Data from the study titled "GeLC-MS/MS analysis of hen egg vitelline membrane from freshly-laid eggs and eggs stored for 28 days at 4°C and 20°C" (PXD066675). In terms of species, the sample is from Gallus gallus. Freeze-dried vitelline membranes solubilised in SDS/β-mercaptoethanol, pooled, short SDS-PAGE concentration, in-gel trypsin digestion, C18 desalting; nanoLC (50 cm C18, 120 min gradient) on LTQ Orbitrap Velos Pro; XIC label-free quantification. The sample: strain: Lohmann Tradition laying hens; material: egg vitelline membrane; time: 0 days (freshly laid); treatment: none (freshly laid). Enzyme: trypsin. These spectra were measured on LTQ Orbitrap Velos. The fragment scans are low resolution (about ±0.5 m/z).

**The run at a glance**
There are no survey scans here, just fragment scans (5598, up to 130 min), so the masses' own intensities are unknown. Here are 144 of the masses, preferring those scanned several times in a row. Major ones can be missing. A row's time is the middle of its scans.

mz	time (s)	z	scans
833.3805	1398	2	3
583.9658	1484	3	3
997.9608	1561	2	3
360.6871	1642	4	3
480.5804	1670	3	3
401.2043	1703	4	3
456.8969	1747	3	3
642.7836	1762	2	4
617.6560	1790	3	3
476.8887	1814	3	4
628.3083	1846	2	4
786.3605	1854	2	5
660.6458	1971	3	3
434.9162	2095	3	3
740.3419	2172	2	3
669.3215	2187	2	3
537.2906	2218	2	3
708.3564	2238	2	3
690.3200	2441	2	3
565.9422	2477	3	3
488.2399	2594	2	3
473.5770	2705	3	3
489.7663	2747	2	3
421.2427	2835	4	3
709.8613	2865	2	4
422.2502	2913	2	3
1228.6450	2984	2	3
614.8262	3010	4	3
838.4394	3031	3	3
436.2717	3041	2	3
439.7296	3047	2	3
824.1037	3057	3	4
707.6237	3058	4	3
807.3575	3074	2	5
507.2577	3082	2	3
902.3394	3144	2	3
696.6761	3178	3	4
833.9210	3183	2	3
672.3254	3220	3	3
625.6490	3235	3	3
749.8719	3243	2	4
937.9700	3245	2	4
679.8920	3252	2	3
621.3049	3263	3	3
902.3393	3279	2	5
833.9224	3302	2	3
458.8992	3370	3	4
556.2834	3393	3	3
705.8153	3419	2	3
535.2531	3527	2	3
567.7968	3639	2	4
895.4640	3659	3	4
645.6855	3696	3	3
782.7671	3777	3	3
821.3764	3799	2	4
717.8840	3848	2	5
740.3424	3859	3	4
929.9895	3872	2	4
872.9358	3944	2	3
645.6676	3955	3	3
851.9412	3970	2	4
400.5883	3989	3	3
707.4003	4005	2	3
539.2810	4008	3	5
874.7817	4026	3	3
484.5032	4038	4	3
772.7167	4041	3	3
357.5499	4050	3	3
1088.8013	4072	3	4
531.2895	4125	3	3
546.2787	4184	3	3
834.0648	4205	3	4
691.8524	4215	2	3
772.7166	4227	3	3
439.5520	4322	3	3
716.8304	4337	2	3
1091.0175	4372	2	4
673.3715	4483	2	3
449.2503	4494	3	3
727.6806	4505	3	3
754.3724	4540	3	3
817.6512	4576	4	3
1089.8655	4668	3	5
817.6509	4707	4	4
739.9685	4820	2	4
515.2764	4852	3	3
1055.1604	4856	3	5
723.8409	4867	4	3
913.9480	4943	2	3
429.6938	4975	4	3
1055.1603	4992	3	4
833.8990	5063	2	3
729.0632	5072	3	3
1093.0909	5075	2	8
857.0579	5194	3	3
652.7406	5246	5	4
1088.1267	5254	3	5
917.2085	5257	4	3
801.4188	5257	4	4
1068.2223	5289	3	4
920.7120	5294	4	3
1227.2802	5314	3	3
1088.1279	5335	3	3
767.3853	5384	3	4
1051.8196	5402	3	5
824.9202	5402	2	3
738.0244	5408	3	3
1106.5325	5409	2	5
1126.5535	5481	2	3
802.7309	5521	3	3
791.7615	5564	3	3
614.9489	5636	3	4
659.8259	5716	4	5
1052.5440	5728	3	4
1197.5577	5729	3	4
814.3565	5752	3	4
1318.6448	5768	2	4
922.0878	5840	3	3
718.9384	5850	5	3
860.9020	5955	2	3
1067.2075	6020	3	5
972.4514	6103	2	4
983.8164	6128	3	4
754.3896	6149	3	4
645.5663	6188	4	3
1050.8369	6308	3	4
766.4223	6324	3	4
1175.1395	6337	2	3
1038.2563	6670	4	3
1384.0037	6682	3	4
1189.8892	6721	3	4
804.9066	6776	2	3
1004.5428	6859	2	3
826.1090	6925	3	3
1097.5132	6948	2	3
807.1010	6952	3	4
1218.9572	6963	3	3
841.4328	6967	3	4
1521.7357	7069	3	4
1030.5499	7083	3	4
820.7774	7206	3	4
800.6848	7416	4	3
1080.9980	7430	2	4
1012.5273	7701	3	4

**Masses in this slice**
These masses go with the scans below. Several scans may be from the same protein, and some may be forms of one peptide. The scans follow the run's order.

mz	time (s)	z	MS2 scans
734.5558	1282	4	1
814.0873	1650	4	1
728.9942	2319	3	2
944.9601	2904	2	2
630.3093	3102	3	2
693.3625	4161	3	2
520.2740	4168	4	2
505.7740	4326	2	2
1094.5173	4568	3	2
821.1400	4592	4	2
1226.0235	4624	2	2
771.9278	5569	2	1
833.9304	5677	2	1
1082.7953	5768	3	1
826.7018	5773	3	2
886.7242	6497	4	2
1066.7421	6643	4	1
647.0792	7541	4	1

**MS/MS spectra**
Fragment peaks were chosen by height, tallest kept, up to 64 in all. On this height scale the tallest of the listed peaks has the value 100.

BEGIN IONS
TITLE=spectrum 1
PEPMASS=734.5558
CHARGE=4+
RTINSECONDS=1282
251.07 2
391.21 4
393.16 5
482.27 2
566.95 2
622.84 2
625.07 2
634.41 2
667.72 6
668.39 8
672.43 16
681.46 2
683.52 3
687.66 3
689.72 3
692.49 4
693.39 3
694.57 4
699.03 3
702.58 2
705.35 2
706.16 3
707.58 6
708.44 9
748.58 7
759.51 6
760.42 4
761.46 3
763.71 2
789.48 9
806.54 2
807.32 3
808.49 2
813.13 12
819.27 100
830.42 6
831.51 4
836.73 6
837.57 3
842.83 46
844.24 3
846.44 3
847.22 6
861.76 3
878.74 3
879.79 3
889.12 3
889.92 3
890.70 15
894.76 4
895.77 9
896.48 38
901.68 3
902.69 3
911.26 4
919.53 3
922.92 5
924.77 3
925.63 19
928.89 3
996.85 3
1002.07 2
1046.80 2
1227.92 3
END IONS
What each peak is: {"702.58": "y6", "759.51": "y7", "830.42": "y8", "901.68": "y9", "846.44": "y18++", "842.83": "y26+++", "895.77": "y27+++", "251.07": "b2", "482.27": "b4", "813.13": "y25-H2O+++ or y25-NH3+++", "831.51": "y8 13C"}
Proposed peptide: YSC(cam)APDNHGLEDGSGQDSGSAAGTSHETK (prob. 0.99)
Source protein: Ovocalyxin-32 (Q90YI1)

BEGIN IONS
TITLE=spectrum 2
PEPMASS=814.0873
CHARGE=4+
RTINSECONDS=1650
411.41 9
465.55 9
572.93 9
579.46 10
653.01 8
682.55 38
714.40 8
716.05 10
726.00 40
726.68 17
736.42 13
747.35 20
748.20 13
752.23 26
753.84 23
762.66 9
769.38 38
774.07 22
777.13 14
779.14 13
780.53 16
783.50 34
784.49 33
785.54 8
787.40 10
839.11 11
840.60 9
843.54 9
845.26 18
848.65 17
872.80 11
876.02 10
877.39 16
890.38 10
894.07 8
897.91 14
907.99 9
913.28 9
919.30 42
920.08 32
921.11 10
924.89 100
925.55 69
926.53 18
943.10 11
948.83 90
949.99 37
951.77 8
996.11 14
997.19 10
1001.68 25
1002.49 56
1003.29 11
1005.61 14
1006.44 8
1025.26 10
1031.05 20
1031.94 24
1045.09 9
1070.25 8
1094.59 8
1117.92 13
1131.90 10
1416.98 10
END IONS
What each peak is: {"682.55": "y14++", "726.00": "y15++", "783.50": "y16++", "876.02": "y18++", "1005.61": "y21++", "1070.25": "y22++", "924.89": "y28+++", "948.83": "y29+++", "1031.05": "y31+++", "1002.49": "b9", "752.23": "b14++", "845.26": "b16++", "919.30": "y8 or y19++", "1003.29": "b9 13C"}
Proposed peptide: YSC(cam)APDNHGLEDGSGQDSGSAAGTSHETKGNF (prob. 0.99)
Source protein: Ovocalyxin-32 (Q90YI1)

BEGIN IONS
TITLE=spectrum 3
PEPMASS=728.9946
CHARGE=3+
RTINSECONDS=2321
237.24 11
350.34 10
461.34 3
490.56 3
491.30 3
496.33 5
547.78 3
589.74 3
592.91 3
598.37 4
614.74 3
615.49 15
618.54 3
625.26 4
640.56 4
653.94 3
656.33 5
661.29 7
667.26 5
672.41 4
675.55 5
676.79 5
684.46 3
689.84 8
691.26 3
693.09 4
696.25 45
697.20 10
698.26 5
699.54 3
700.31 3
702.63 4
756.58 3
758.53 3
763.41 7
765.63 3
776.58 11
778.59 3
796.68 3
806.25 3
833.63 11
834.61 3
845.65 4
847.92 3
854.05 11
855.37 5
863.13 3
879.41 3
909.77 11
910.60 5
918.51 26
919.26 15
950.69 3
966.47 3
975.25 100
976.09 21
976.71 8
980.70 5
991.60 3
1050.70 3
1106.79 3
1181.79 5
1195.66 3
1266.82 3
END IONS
What each peak is: {"491.30": "y4", "661.29": "y6", "776.58": "y7", "991.60": "y9", "496.33": "y9++", "1106.79": "y10", "1266.82": "y11", "854.05": "y14++", "918.51": "y15++", "975.25": "y16++", "696.25": "y17+++", "237.24": "b2", "350.34": "b3", "756.58": "b6", "847.92": "b14++", "758.53": "y7-H2O", "461.34": "b4-H2O", "909.77": "y15-H2O++ or y15-NH3++"}
Proposed peptide: VHIENYYC(cam)DSKDGLSC(cam)PK (prob. 0.99)
Source protein: Mucin-5AC (A0A8V1A049)

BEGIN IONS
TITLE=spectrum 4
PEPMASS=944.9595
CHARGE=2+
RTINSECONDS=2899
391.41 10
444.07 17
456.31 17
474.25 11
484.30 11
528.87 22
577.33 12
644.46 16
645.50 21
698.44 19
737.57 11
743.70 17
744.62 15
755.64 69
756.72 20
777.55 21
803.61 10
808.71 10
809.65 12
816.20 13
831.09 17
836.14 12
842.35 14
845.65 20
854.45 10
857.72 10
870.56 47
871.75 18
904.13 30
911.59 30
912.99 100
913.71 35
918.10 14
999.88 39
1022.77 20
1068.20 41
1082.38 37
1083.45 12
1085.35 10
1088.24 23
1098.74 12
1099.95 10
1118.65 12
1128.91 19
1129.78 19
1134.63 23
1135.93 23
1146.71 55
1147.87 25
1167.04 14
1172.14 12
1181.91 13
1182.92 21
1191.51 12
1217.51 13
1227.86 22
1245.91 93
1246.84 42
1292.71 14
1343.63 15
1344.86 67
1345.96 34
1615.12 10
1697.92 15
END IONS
What each peak is: {"698.44": "y6", "755.64": "y7", "870.56": "y8", "999.88": "y9", "1146.71": "y10", "1245.91": "y11", "1344.86": "y12", "809.65": "y14++", "644.46": "b6", "1134.63": "b10", "1191.51": "b11", "1292.71": "b12", "737.57": "y7-H2O", "756.72": "y7 13C", "871.75": "y8 13C", "1147.87": "y10 13C", "1246.84": "y11 13C", "1345.96": "y12 13C"}
Proposed peptide: AEAC(cam)IVVM(ox)EDGTTHVLK (prob. 0.99)
Source protein: Mucin-5AC (A0A8V1A049)

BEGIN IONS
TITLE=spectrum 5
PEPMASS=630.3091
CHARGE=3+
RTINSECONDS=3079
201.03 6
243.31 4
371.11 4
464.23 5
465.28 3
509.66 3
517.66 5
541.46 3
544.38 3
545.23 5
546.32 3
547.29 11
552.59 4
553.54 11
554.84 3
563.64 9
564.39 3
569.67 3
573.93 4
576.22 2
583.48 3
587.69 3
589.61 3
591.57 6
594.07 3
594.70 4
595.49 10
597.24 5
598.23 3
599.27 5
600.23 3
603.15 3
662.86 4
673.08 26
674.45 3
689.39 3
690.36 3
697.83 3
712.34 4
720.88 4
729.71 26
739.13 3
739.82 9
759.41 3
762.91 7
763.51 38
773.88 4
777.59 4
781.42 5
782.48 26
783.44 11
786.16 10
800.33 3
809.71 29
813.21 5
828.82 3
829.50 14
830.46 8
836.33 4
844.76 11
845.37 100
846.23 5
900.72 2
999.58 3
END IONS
What each peak is: {"597.24": "y5", "999.58": "y9", "573.93": "y10++", "673.08": "y12++", "729.71": "y13++", "809.71": "y14++", "845.37": "y15++", "563.64": "y15+++", "201.03": "b2", "545.23": "b5"}
Proposed peptide: AEAC(cam)IVVM(ox)EDGTTHVLK (prob. 0.90)
Source protein: Mucin-5AC (A0A8V1A049)

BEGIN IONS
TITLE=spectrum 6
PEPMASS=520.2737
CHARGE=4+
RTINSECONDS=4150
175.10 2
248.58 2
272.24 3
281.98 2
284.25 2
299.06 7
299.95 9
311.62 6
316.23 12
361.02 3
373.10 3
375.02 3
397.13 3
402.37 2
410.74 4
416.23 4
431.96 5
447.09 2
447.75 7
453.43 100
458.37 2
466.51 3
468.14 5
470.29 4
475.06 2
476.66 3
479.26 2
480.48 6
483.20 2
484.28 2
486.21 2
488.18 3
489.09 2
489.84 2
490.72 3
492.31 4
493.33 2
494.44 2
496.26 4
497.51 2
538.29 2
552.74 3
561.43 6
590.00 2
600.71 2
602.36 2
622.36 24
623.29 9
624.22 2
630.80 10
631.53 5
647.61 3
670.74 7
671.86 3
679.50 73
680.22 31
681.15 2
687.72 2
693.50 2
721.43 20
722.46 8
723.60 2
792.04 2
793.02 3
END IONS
What each peak is: {"175.10": "y1", "496.26": "y4", "630.80": "y11++", "679.50": "y12++", "453.43": "y12+++", "793.02": "y14++", "397.13": "b3", "494.44": "b4", "622.36": "b5", "721.43": "b6", "623.29": "b5 13C", "722.46": "b6 13C"}
Proposed peptide: LPWPQVPGVM(ox)HPLNPSHR (prob. 0.99)
Source protein: a variant or close relative of Ovocalyxin-32 (Q90YI1)

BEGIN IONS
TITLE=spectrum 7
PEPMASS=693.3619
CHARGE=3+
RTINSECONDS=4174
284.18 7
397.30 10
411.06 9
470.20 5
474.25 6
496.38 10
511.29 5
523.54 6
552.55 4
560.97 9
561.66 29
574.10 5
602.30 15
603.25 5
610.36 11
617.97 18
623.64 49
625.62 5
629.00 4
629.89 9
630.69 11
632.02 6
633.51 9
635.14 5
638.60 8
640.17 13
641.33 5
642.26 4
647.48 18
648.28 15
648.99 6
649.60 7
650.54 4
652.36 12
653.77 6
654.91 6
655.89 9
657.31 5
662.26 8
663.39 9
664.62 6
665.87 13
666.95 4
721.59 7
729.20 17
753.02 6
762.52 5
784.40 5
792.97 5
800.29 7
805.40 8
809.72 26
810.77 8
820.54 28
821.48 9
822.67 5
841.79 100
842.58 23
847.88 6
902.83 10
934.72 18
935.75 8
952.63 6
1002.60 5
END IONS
Same neutral mass as scan 6, at another charge and at about the same time. Recurring here: that scan's b3, b6, y4 and y14++.
What each peak is: {"496.38": "y4", "610.36": "y5", "820.54": "y7", "411.06": "y7++", "602.30": "y10++", "729.20": "y13++", "792.97": "y14++", "841.79": "y15++", "934.72": "y16++", "623.64": "y16+++", "655.89": "y17+++", "397.30": "b3", "721.59": "b6", "629.89": "b11++", "952.63": "b17++", "561.66": "b10++ or y15+++", "821.48": "y7 13C"}
Proposed peptide: LPWPQVPGVM(ox)HPLNPSHR (prob. 0.98)
Source protein: a variant or close relative of Ovocalyxin-32 (Q90YI1)

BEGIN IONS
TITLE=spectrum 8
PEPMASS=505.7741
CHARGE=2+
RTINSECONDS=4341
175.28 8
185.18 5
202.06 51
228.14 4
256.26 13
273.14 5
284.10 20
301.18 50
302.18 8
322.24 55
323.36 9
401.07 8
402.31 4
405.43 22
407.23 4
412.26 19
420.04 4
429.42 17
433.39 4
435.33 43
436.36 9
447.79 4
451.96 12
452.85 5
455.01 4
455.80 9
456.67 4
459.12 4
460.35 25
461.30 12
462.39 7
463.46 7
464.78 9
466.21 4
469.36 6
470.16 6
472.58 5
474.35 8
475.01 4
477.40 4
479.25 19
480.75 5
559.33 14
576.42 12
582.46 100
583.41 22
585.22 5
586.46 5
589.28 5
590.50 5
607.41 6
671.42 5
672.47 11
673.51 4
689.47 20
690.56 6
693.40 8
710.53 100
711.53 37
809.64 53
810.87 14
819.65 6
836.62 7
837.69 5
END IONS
What each peak is: {"175.28": "y1", "322.24": "y2", "435.33": "y3", "582.46": "y4", "710.53": "y5", "809.64": "y6", "405.43": "y6++", "202.06": "b2", "301.18": "b3", "429.42": "b4", "576.42": "b5", "689.47": "b6", "836.62": "b7", "185.18": "b2-NH3", "284.10": "b3-NH3", "412.26": "b4-NH3", "559.33": "b5-NH3", "671.42": "b6-H2O", "672.47": "b6-NH3", "436.36": "y3 13C", "583.41": "y4 13C", "673.51": "b6-NH3 13C", "690.56": "b6 13C", "711.53": "y5 13C"}
Proposed peptide: SNVQFLFR (prob. 0.99)
Source protein: Retinoic acid receptor responder protein 2 (A0A0K0PUH6)

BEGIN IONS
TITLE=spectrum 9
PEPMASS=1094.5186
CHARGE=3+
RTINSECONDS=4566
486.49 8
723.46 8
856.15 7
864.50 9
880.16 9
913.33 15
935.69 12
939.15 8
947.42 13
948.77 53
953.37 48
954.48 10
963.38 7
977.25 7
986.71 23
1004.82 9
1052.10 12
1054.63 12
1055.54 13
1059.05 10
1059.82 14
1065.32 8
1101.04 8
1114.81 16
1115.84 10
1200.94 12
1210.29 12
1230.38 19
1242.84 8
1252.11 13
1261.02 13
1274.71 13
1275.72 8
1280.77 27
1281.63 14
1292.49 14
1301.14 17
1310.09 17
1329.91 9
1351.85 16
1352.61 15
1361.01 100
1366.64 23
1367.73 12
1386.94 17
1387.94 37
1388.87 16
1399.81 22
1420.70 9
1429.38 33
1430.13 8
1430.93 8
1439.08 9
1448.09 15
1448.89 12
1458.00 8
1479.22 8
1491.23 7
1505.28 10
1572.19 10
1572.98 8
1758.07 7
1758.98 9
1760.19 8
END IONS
What each peak is: {"864.50": "y7", "935.69": "y8", "1242.84": "y10", "1329.91": "y11", "1386.94": "y12", "1458.00": "y13", "1758.07": "y16", "1004.82": "y18++", "1114.81": "y20++", "723.46": "b5", "1054.63": "b8", "1274.71": "b10", "1387.94": "b11", "856.15": "b14++", "913.33": "b15++", "977.25": "b17++", "1448.09": "b25++", "1275.72": "b10 13C", "1388.87": "b11 13C", "1758.98": "y16 13C"}
Proposed peptide: YYVHC(cam)TTEGYIHGENAGSC(cam)FATVLYLKK (prob. 0.90)
Source protein: Ovocalyxin-32 (Q90YI1)

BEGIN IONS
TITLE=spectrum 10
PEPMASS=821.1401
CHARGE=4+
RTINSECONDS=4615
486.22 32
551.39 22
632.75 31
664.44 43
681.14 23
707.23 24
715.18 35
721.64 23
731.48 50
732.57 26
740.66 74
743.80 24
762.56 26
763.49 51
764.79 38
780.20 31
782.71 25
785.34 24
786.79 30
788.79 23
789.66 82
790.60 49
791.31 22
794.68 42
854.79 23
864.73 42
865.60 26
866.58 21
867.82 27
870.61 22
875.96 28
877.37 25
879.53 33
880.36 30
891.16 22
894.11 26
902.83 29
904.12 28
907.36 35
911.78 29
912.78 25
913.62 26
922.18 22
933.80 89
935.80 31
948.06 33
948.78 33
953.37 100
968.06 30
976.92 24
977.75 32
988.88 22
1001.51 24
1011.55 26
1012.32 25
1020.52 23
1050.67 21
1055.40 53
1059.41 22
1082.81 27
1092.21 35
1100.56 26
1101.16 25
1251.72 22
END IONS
Same neutral mass as scan 9, at another charge. Shared peaks include that scan's b17++, y7 and y8.
What each peak is: {"551.39": "y4", "664.44": "y5", "763.49": "y6", "864.73": "y7", "935.80": "y8", "1082.81": "y9", "879.53": "y16++", "948.06": "y17++", "976.92": "b17++", "1020.52": "b18++", "1100.56": "b19++", "904.12": "b15-H2O++", "1011.55": "b18-H2O++", "632.75": "y17+++ or b16+++", "786.79": "y14++ or y21+++", "907.36": "y24+++ or b7-H2O", "865.60": "y7 13C"}
Proposed peptide: YYVHC(cam)TTEGYIHGENAGSC(cam)FATVLYLKK (prob. 0.99)
Source protein: Ovocalyxin-32 (Q90YI1)

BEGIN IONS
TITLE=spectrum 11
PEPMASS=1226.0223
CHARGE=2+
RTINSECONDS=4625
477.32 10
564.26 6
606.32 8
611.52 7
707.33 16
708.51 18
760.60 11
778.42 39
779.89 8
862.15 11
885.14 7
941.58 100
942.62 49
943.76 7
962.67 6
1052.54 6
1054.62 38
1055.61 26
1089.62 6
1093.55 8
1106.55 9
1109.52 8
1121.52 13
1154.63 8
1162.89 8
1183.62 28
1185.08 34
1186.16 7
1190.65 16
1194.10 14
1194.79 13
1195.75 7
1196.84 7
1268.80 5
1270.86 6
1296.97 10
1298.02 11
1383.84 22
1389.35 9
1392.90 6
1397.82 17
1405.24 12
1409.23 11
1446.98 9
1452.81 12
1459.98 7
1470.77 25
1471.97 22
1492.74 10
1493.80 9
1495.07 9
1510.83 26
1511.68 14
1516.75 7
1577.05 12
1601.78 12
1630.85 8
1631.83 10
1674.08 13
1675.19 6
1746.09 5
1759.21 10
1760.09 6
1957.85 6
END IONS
What each peak is: {"477.32": "y4", "606.32": "y5", "707.33": "y6", "778.42": "y7", "941.58": "y8", "1054.62": "y9", "1183.62": "y10", "1296.97": "y11", "1383.84": "y12", "1470.77": "y13", "1630.85": "y14", "1268.80": "b11", "1397.82": "b12", "1510.83": "b13", "1674.08": "b14", "760.60": "y7-H2O", "1452.81": "y13-H2O", "1052.54": "y18-H2O++", "1492.74": "b13-H2O", "1957.85": "b17-NH3", "942.62": "y8 13C", "1055.61": "y9 13C", "1511.68": "b13 13C", "1675.19": "b14 13C"}
Proposed peptide: ITDESM(ox)QC(cam)SSLEIYATEC(cam)AAR (prob. 0.99)
Source protein: Mucin-5AC (A0A8V1A049)

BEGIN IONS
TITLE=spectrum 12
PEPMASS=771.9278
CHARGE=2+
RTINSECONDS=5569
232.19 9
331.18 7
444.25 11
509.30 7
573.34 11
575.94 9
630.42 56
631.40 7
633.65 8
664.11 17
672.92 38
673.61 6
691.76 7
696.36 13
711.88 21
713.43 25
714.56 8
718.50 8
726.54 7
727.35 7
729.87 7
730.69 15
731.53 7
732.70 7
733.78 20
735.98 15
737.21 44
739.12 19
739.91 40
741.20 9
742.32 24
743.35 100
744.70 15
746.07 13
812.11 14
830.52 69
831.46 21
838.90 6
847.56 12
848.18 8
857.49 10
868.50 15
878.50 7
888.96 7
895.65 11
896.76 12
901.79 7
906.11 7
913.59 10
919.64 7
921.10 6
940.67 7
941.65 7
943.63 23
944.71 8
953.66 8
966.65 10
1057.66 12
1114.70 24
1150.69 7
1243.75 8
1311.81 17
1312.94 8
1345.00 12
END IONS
What each peak is: {"232.19": "y2", "331.18": "y3", "444.25": "y4", "573.34": "y5", "630.42": "y6", "743.35": "y7", "830.52": "y8", "943.63": "y9", "1057.66": "y10", "1114.70": "y11", "1243.75": "y12", "672.92": "y13++", "713.43": "b7", "913.59": "b9", "1311.81": "b13", "726.54": "y7-NH3", "664.11": "y13-H2O++", "696.36": "b7-NH3", "631.40": "y6 13C", "714.56": "b7 13C", "831.46": "y8 13C", "944.71": "y9 13C", "1312.94": "b13 13C"}
Proposed peptide: VVTEGNLSLGELVGR (prob. 0.99)
Source protein: Complement C8 gamma chain (C8G, A0A8V1A8R6)

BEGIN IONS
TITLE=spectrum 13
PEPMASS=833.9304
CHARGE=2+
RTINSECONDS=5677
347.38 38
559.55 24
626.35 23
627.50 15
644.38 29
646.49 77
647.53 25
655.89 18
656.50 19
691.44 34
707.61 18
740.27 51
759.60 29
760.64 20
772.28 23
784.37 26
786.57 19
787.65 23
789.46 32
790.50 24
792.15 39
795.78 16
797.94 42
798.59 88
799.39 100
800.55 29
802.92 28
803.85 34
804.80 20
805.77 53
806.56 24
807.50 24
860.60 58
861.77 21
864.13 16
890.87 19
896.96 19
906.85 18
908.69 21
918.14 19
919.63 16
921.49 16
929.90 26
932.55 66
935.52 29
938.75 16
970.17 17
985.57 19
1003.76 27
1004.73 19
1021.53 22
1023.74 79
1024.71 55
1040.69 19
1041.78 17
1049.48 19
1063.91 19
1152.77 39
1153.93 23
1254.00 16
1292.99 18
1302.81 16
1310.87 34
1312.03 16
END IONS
What each peak is: {"347.38": "y3", "559.55": "y5", "646.49": "y6", "759.60": "y7", "860.60": "y8", "1023.74": "y9", "1152.77": "y10", "1310.87": "y12", "691.44": "y13++", "805.77": "y15++", "644.38": "b7", "807.50": "b8", "1021.53": "b10", "626.35": "b7-H2O", "789.46": "b8-H2O", "1302.81": "b13-H2O", "647.53": "y6 13C", "861.77": "y8 13C", "1024.71": "y9 13C", "1153.93": "y10 13C", "1312.03": "y12 13C"}
Proposed peptide: GLDAGTEYTISLVAEK (prob. 0.99)
Source protein: Tenascin (TNC, P10039)

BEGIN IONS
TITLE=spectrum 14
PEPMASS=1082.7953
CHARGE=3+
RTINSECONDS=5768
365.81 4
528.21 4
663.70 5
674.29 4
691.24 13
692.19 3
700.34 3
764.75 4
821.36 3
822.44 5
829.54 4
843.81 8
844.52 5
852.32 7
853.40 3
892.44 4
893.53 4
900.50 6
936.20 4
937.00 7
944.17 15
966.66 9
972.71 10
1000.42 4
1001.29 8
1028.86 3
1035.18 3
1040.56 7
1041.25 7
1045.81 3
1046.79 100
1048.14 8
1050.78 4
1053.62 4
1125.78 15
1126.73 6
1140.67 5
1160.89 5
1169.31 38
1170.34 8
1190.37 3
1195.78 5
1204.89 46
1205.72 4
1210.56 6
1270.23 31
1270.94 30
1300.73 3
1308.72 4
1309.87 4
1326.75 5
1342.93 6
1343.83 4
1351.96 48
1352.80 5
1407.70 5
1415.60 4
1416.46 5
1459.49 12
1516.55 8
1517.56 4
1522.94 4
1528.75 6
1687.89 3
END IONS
What each peak is: {"700.34": "y5", "829.54": "y6", "966.66": "y7", "1053.62": "y8", "1140.67": "y9", "1528.75": "y12", "843.81": "y14++", "900.50": "y15++", "1000.42": "y17++", "1125.78": "y19++", "1169.31": "y20++", "1204.89": "y21++", "1270.23": "y22++", "1351.96": "y23++", "1415.60": "y24++", "1459.49": "y25++", "1516.55": "y26++", "528.21": "b5-NH3", "691.24": "b6-NH3", "821.36": "b7-H2O", "944.17": "y16++ or y24+++", "692.19": "b6-NH3 13C"}
Proposed peptide: QSNSQYMASSYLSLSASDWSSHETYTC(cam)R (prob. 0.99)
Source protein: Ig lambda chain C region (P20763)

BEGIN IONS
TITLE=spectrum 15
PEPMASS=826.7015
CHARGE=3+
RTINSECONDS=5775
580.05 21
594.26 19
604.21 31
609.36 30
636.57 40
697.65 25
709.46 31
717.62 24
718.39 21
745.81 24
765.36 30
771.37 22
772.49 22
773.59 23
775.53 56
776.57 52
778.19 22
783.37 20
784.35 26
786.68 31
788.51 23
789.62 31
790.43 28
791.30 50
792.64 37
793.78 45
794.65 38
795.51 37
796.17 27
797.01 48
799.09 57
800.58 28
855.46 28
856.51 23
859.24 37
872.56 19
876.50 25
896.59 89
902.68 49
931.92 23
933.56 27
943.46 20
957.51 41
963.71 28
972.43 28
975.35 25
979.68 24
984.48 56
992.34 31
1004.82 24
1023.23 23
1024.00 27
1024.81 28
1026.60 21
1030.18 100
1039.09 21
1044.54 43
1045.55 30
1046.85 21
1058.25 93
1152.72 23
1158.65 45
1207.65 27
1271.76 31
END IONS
What each peak is: {"594.26": "y5", "709.46": "y6", "957.51": "y8", "1044.54": "y9", "1207.65": "y10", "717.62": "y12++", "859.24": "y15++", "902.68": "y16++", "1158.65": "b11", "580.05": "b11++", "1271.76": "b12", "636.57": "b12++", "1152.72": "b21++"}
Proposed peptide: IGNNIYSPGELIYSTM(ox)DSDGC(cam)R (prob. 0.90)
Source protein: Mucin-5AC (A0A8V1A049)

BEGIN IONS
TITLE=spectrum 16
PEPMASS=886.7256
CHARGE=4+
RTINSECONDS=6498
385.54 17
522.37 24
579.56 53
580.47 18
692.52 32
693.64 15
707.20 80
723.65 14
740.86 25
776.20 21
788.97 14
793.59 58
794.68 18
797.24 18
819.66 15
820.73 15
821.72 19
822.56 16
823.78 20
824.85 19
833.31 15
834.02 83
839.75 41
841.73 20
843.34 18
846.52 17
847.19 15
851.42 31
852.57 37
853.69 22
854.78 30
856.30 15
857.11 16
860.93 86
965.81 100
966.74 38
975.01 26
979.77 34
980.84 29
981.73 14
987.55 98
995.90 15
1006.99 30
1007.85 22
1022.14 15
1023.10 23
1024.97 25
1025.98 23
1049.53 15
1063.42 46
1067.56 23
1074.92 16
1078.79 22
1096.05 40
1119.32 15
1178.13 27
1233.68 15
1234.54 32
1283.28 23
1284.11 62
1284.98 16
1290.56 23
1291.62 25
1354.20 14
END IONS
What each peak is: {"385.54": "y3", "522.37": "y4", "579.56": "y5", "692.52": "y6", "793.59": "y7", "979.77": "y8", "1078.79": "y9", "1006.99": "y16++", "1063.42": "y17++", "1290.56": "y21++", "860.93": "y21+++", "1024.97": "y25+++", "723.65": "b6", "852.57": "b7", "965.81": "b8", "1022.14": "b17++", "1096.05": "b18++", "1233.68": "b20++", "1283.28": "b21++", "580.47": "y5 13C", "693.64": "y6 13C", "794.68": "y7 13C", "853.69": "b7 13C", "966.74": "b8 13C"}
Proposed peptide: FIVLLHEIPTQQLNVC(cam)HM(ox)YLVWTLGHPIR (prob. 0.99)
Source protein: Ovocalyxin-32 (Q90YI1)

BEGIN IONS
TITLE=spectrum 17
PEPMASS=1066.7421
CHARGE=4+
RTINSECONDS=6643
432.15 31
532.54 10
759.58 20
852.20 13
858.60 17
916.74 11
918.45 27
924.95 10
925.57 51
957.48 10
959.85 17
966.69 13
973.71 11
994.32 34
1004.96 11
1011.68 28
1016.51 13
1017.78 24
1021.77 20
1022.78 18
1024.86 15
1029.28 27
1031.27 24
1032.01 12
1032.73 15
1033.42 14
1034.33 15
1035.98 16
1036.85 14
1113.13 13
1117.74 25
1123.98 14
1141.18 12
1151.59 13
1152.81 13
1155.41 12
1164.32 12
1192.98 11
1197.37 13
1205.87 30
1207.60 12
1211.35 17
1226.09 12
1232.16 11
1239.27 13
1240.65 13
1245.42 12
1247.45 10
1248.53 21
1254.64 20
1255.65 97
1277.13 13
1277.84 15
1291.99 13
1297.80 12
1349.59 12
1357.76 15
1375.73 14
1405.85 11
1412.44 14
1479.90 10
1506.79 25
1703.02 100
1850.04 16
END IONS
What each peak is: nothing assigned
Proposed peptide: unassigned

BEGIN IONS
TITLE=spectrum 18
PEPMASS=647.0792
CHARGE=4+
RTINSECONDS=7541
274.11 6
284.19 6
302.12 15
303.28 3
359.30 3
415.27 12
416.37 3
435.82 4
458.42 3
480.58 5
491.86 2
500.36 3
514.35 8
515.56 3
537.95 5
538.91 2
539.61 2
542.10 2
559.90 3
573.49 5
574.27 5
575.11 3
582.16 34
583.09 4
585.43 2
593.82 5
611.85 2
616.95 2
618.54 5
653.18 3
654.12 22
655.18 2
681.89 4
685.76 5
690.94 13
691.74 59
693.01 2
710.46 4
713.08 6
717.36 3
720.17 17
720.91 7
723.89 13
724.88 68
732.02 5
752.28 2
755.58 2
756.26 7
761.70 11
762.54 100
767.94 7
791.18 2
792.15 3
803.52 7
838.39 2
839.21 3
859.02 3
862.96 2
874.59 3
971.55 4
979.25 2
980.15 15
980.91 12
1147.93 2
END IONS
What each peak is: {"359.30": "y3", "458.42": "y4", "582.16": "y10++", "720.17": "y12++", "755.58": "y13++", "791.18": "y14++", "980.15": "y18++", "654.12": "y18+++", "691.74": "y19+++", "762.54": "y21+++", "302.12": "b2", "415.27": "b3", "514.35": "b4", "284.19": "b2-H2O", "274.11": "a2", "416.37": "b3 13C"}
Proposed peptide: DWLVIPDAAAAYIYEAVNKVSPR, carrying an aluminium ion in place of three protons (+23.958 Da) at an undetermined site (prob. 0.90)
Source protein: Apovitellenin-1 (P02659)

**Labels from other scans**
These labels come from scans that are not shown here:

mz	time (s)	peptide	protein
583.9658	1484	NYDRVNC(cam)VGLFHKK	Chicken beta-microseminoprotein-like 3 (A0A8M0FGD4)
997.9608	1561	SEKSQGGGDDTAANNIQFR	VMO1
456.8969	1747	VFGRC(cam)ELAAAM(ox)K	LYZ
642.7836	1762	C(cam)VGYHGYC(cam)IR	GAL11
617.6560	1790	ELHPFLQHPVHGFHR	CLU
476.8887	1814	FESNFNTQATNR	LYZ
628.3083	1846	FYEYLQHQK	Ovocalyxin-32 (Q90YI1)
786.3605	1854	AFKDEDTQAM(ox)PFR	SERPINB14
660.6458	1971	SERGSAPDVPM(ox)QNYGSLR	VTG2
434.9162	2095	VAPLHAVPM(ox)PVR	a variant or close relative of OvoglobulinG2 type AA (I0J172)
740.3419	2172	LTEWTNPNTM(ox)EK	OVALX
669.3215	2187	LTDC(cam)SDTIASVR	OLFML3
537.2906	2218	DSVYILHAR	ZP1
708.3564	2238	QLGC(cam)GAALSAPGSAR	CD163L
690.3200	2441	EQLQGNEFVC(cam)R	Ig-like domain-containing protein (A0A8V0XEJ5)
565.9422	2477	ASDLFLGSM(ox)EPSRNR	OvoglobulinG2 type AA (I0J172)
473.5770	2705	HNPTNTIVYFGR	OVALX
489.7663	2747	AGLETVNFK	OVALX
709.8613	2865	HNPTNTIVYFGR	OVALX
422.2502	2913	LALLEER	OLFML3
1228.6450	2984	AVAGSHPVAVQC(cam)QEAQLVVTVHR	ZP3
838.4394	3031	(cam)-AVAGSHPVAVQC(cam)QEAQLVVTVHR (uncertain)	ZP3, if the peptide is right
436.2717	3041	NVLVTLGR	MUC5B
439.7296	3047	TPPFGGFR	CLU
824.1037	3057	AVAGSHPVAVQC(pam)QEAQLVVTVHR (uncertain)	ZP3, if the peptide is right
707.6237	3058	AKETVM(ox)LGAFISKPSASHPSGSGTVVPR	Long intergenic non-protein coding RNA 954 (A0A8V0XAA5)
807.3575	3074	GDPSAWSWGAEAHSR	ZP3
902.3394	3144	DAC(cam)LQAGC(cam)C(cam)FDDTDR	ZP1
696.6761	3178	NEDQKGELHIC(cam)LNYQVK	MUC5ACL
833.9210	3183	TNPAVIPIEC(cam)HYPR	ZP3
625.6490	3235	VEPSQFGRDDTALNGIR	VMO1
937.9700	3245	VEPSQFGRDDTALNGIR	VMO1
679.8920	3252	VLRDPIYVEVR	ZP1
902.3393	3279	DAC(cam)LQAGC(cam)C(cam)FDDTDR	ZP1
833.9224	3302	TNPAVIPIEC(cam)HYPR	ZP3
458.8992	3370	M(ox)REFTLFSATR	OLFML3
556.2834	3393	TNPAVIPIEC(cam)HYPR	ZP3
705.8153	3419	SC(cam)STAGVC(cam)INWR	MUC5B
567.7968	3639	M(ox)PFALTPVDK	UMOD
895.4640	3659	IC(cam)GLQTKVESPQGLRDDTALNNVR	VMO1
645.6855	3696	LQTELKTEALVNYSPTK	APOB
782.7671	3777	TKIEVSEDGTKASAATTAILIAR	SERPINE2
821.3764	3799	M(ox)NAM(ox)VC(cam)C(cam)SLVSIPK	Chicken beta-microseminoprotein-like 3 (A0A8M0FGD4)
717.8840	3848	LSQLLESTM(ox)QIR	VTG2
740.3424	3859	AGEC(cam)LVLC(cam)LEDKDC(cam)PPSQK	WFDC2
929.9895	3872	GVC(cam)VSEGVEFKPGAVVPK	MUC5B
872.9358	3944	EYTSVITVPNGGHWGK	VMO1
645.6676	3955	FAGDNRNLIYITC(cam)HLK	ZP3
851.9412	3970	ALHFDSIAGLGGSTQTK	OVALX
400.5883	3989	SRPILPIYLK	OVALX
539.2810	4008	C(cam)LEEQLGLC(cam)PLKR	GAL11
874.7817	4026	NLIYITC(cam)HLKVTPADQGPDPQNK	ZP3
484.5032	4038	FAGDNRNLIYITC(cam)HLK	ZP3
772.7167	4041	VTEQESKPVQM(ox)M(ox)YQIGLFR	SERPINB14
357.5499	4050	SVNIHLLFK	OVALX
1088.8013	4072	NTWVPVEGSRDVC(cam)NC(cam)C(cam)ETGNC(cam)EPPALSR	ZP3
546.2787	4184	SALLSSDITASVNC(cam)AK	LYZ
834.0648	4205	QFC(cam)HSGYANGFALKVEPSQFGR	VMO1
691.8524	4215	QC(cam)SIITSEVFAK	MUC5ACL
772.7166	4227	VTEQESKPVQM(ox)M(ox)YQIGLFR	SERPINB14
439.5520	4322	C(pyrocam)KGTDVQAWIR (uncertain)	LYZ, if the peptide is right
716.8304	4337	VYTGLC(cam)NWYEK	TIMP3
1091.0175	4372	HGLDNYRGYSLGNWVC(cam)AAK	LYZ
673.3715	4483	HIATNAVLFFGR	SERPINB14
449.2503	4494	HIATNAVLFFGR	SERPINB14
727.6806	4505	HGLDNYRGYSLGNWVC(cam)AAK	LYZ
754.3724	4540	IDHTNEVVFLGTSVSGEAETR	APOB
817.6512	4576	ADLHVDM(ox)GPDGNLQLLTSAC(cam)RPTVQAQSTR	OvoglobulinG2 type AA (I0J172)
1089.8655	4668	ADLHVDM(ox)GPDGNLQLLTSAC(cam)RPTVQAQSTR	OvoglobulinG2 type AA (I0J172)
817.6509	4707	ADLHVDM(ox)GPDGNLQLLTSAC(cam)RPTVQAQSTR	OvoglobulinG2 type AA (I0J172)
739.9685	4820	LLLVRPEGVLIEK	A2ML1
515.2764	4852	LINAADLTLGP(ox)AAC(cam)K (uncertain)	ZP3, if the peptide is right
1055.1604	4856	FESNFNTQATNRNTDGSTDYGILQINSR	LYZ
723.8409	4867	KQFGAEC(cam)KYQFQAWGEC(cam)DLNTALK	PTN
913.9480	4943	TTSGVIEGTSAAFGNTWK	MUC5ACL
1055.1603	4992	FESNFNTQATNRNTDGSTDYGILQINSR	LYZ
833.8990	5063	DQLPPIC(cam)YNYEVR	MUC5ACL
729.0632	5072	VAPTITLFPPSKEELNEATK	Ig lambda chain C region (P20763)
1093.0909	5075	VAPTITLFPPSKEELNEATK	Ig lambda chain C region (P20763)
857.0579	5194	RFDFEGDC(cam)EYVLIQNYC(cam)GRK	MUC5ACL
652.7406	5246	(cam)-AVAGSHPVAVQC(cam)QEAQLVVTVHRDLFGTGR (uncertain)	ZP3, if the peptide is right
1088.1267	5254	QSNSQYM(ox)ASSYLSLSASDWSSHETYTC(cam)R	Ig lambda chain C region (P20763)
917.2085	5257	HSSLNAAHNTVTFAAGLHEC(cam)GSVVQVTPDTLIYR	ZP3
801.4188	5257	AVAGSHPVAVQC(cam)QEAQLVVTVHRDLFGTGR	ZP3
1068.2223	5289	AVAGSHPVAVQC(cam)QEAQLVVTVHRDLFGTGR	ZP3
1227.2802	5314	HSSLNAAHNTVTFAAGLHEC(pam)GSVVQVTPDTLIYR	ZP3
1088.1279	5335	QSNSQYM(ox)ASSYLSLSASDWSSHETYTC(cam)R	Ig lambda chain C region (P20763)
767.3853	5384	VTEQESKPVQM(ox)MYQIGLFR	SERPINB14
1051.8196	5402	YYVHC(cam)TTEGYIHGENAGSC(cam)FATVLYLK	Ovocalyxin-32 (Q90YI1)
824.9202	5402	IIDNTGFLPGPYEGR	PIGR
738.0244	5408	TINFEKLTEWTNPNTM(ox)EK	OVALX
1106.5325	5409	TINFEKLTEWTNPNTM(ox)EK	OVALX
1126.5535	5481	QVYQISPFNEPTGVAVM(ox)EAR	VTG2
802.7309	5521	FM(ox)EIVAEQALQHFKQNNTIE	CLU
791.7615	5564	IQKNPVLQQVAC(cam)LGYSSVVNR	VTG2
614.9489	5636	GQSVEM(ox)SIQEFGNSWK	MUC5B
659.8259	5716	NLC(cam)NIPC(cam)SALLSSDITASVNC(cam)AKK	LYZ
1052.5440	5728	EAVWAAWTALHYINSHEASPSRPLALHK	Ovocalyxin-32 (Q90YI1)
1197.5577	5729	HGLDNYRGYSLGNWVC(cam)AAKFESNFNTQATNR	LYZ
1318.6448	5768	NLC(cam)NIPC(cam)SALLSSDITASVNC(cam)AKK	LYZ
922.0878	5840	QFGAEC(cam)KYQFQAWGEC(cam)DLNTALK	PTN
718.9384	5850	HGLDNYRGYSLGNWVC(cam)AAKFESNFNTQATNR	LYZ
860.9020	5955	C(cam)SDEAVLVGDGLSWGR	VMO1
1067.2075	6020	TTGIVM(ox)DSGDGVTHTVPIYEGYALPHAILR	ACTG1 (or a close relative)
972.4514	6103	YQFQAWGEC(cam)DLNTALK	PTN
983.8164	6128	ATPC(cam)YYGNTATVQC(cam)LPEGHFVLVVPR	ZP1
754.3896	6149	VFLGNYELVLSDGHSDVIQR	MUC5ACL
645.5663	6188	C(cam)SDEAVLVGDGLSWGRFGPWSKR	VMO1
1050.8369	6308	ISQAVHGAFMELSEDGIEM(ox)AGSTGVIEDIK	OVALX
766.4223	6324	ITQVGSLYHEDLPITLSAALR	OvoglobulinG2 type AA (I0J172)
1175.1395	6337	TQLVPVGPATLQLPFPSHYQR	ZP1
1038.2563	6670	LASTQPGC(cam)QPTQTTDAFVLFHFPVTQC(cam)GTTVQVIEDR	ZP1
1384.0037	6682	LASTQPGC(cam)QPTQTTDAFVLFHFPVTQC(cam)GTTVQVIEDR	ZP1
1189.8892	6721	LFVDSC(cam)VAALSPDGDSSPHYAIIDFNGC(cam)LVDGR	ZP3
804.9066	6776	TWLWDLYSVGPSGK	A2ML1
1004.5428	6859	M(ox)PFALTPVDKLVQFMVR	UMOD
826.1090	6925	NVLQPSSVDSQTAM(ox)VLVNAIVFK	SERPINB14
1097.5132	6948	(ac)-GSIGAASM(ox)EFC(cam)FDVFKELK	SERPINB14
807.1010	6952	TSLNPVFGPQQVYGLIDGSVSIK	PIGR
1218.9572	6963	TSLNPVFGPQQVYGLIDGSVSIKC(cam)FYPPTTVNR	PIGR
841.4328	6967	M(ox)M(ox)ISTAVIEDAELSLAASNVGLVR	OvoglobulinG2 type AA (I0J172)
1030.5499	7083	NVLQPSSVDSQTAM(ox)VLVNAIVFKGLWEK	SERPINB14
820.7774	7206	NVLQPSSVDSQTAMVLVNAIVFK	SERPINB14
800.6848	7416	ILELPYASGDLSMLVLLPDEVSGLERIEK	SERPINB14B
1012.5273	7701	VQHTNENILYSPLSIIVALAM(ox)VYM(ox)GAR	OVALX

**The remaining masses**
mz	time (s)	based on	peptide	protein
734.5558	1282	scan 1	YSC(cam)APDNHGLEDGSGQDSGSAAGTSHETK	Ovocalyxin-32 (Q90YI1)
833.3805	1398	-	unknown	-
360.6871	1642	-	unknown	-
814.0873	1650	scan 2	YSC(cam)APDNHGLEDGSGQDSGSAAGTSHETKGNF	Ovocalyxin-32 (Q90YI1)
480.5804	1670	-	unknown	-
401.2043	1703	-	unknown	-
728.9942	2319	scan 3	VHIENYYC(cam)DSKDGLSC(cam)PK	Mucin-5AC (A0A8V1A049)
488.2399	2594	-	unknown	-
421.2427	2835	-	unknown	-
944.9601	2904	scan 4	AEAC(cam)IVVM(ox)EDGTTHVLK	Mucin-5AC (A0A8V1A049)
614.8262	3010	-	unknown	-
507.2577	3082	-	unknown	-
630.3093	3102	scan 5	AEAC(cam)IVVM(ox)EDGTTHVLK	Mucin-5AC (A0A8V1A049)
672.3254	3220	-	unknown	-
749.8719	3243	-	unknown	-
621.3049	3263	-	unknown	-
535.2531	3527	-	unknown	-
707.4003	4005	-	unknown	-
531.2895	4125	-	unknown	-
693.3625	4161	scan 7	LPWPQVPGVM(ox)HPLNPSHR	a variant or close relative of Ovocalyxin-32 (Q90YI1)
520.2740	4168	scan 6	LPWPQVPGVM(ox)HPLNPSHR	a variant or close relative of Ovocalyxin-32 (Q90YI1)
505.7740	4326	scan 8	SNVQFLFR	Retinoic acid receptor responder protein 2 (A0A0K0PUH6)
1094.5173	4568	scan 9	YYVHC(cam)TTEGYIHGENAGSC(cam)FATVLYLKK	Ovocalyxin-32 (Q90YI1)
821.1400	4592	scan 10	YYVHC(cam)TTEGYIHGENAGSC(cam)FATVLYLKK	Ovocalyxin-32 (Q90YI1)
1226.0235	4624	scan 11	ITDESM(ox)QC(cam)SSLEIYATEC(cam)AAR	Mucin-5AC (A0A8V1A049)
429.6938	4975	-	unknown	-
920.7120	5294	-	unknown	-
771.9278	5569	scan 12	VVTEGNLSLGELVGR	C8G
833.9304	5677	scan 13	GLDAGTEYTISLVAEK	TNC
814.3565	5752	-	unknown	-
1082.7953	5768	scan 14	QSNSQYMASSYLSLSASDWSSHETYTC(cam)R	Ig lambda chain C region (P20763)
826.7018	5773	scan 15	IGNNIYSPGELIYSTM(ox)DSDGC(cam)R	Mucin-5AC (A0A8V1A049)
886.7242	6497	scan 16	FIVLLHEIPTQQLNVC(cam)HM(ox)YLVWTLGHPIR	Ovocalyxin-32 (Q90YI1)
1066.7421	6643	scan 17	unknown	-
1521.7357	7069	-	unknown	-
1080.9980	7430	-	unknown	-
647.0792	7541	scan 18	DWLVIPDAAAAYIYEAVNKVSPR and an aluminium ion in place of three protons (+23.958 Da), position not fixed by the fragments	Apovitellenin-1 (P02659)

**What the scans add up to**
- Scans 1, 2, 6, 7, 9, 10 and 16: 5 peptides of Ovocalyxin-32 (Q90YI1) or of its close relatives.
- Scans 3, 4, 5, 11 and 15: 4 peptides of Mucin-5AC (A0A8V1A049). These scans cover residues 69-90, 244-261, 439-459 and 705-721 of its 885 residues.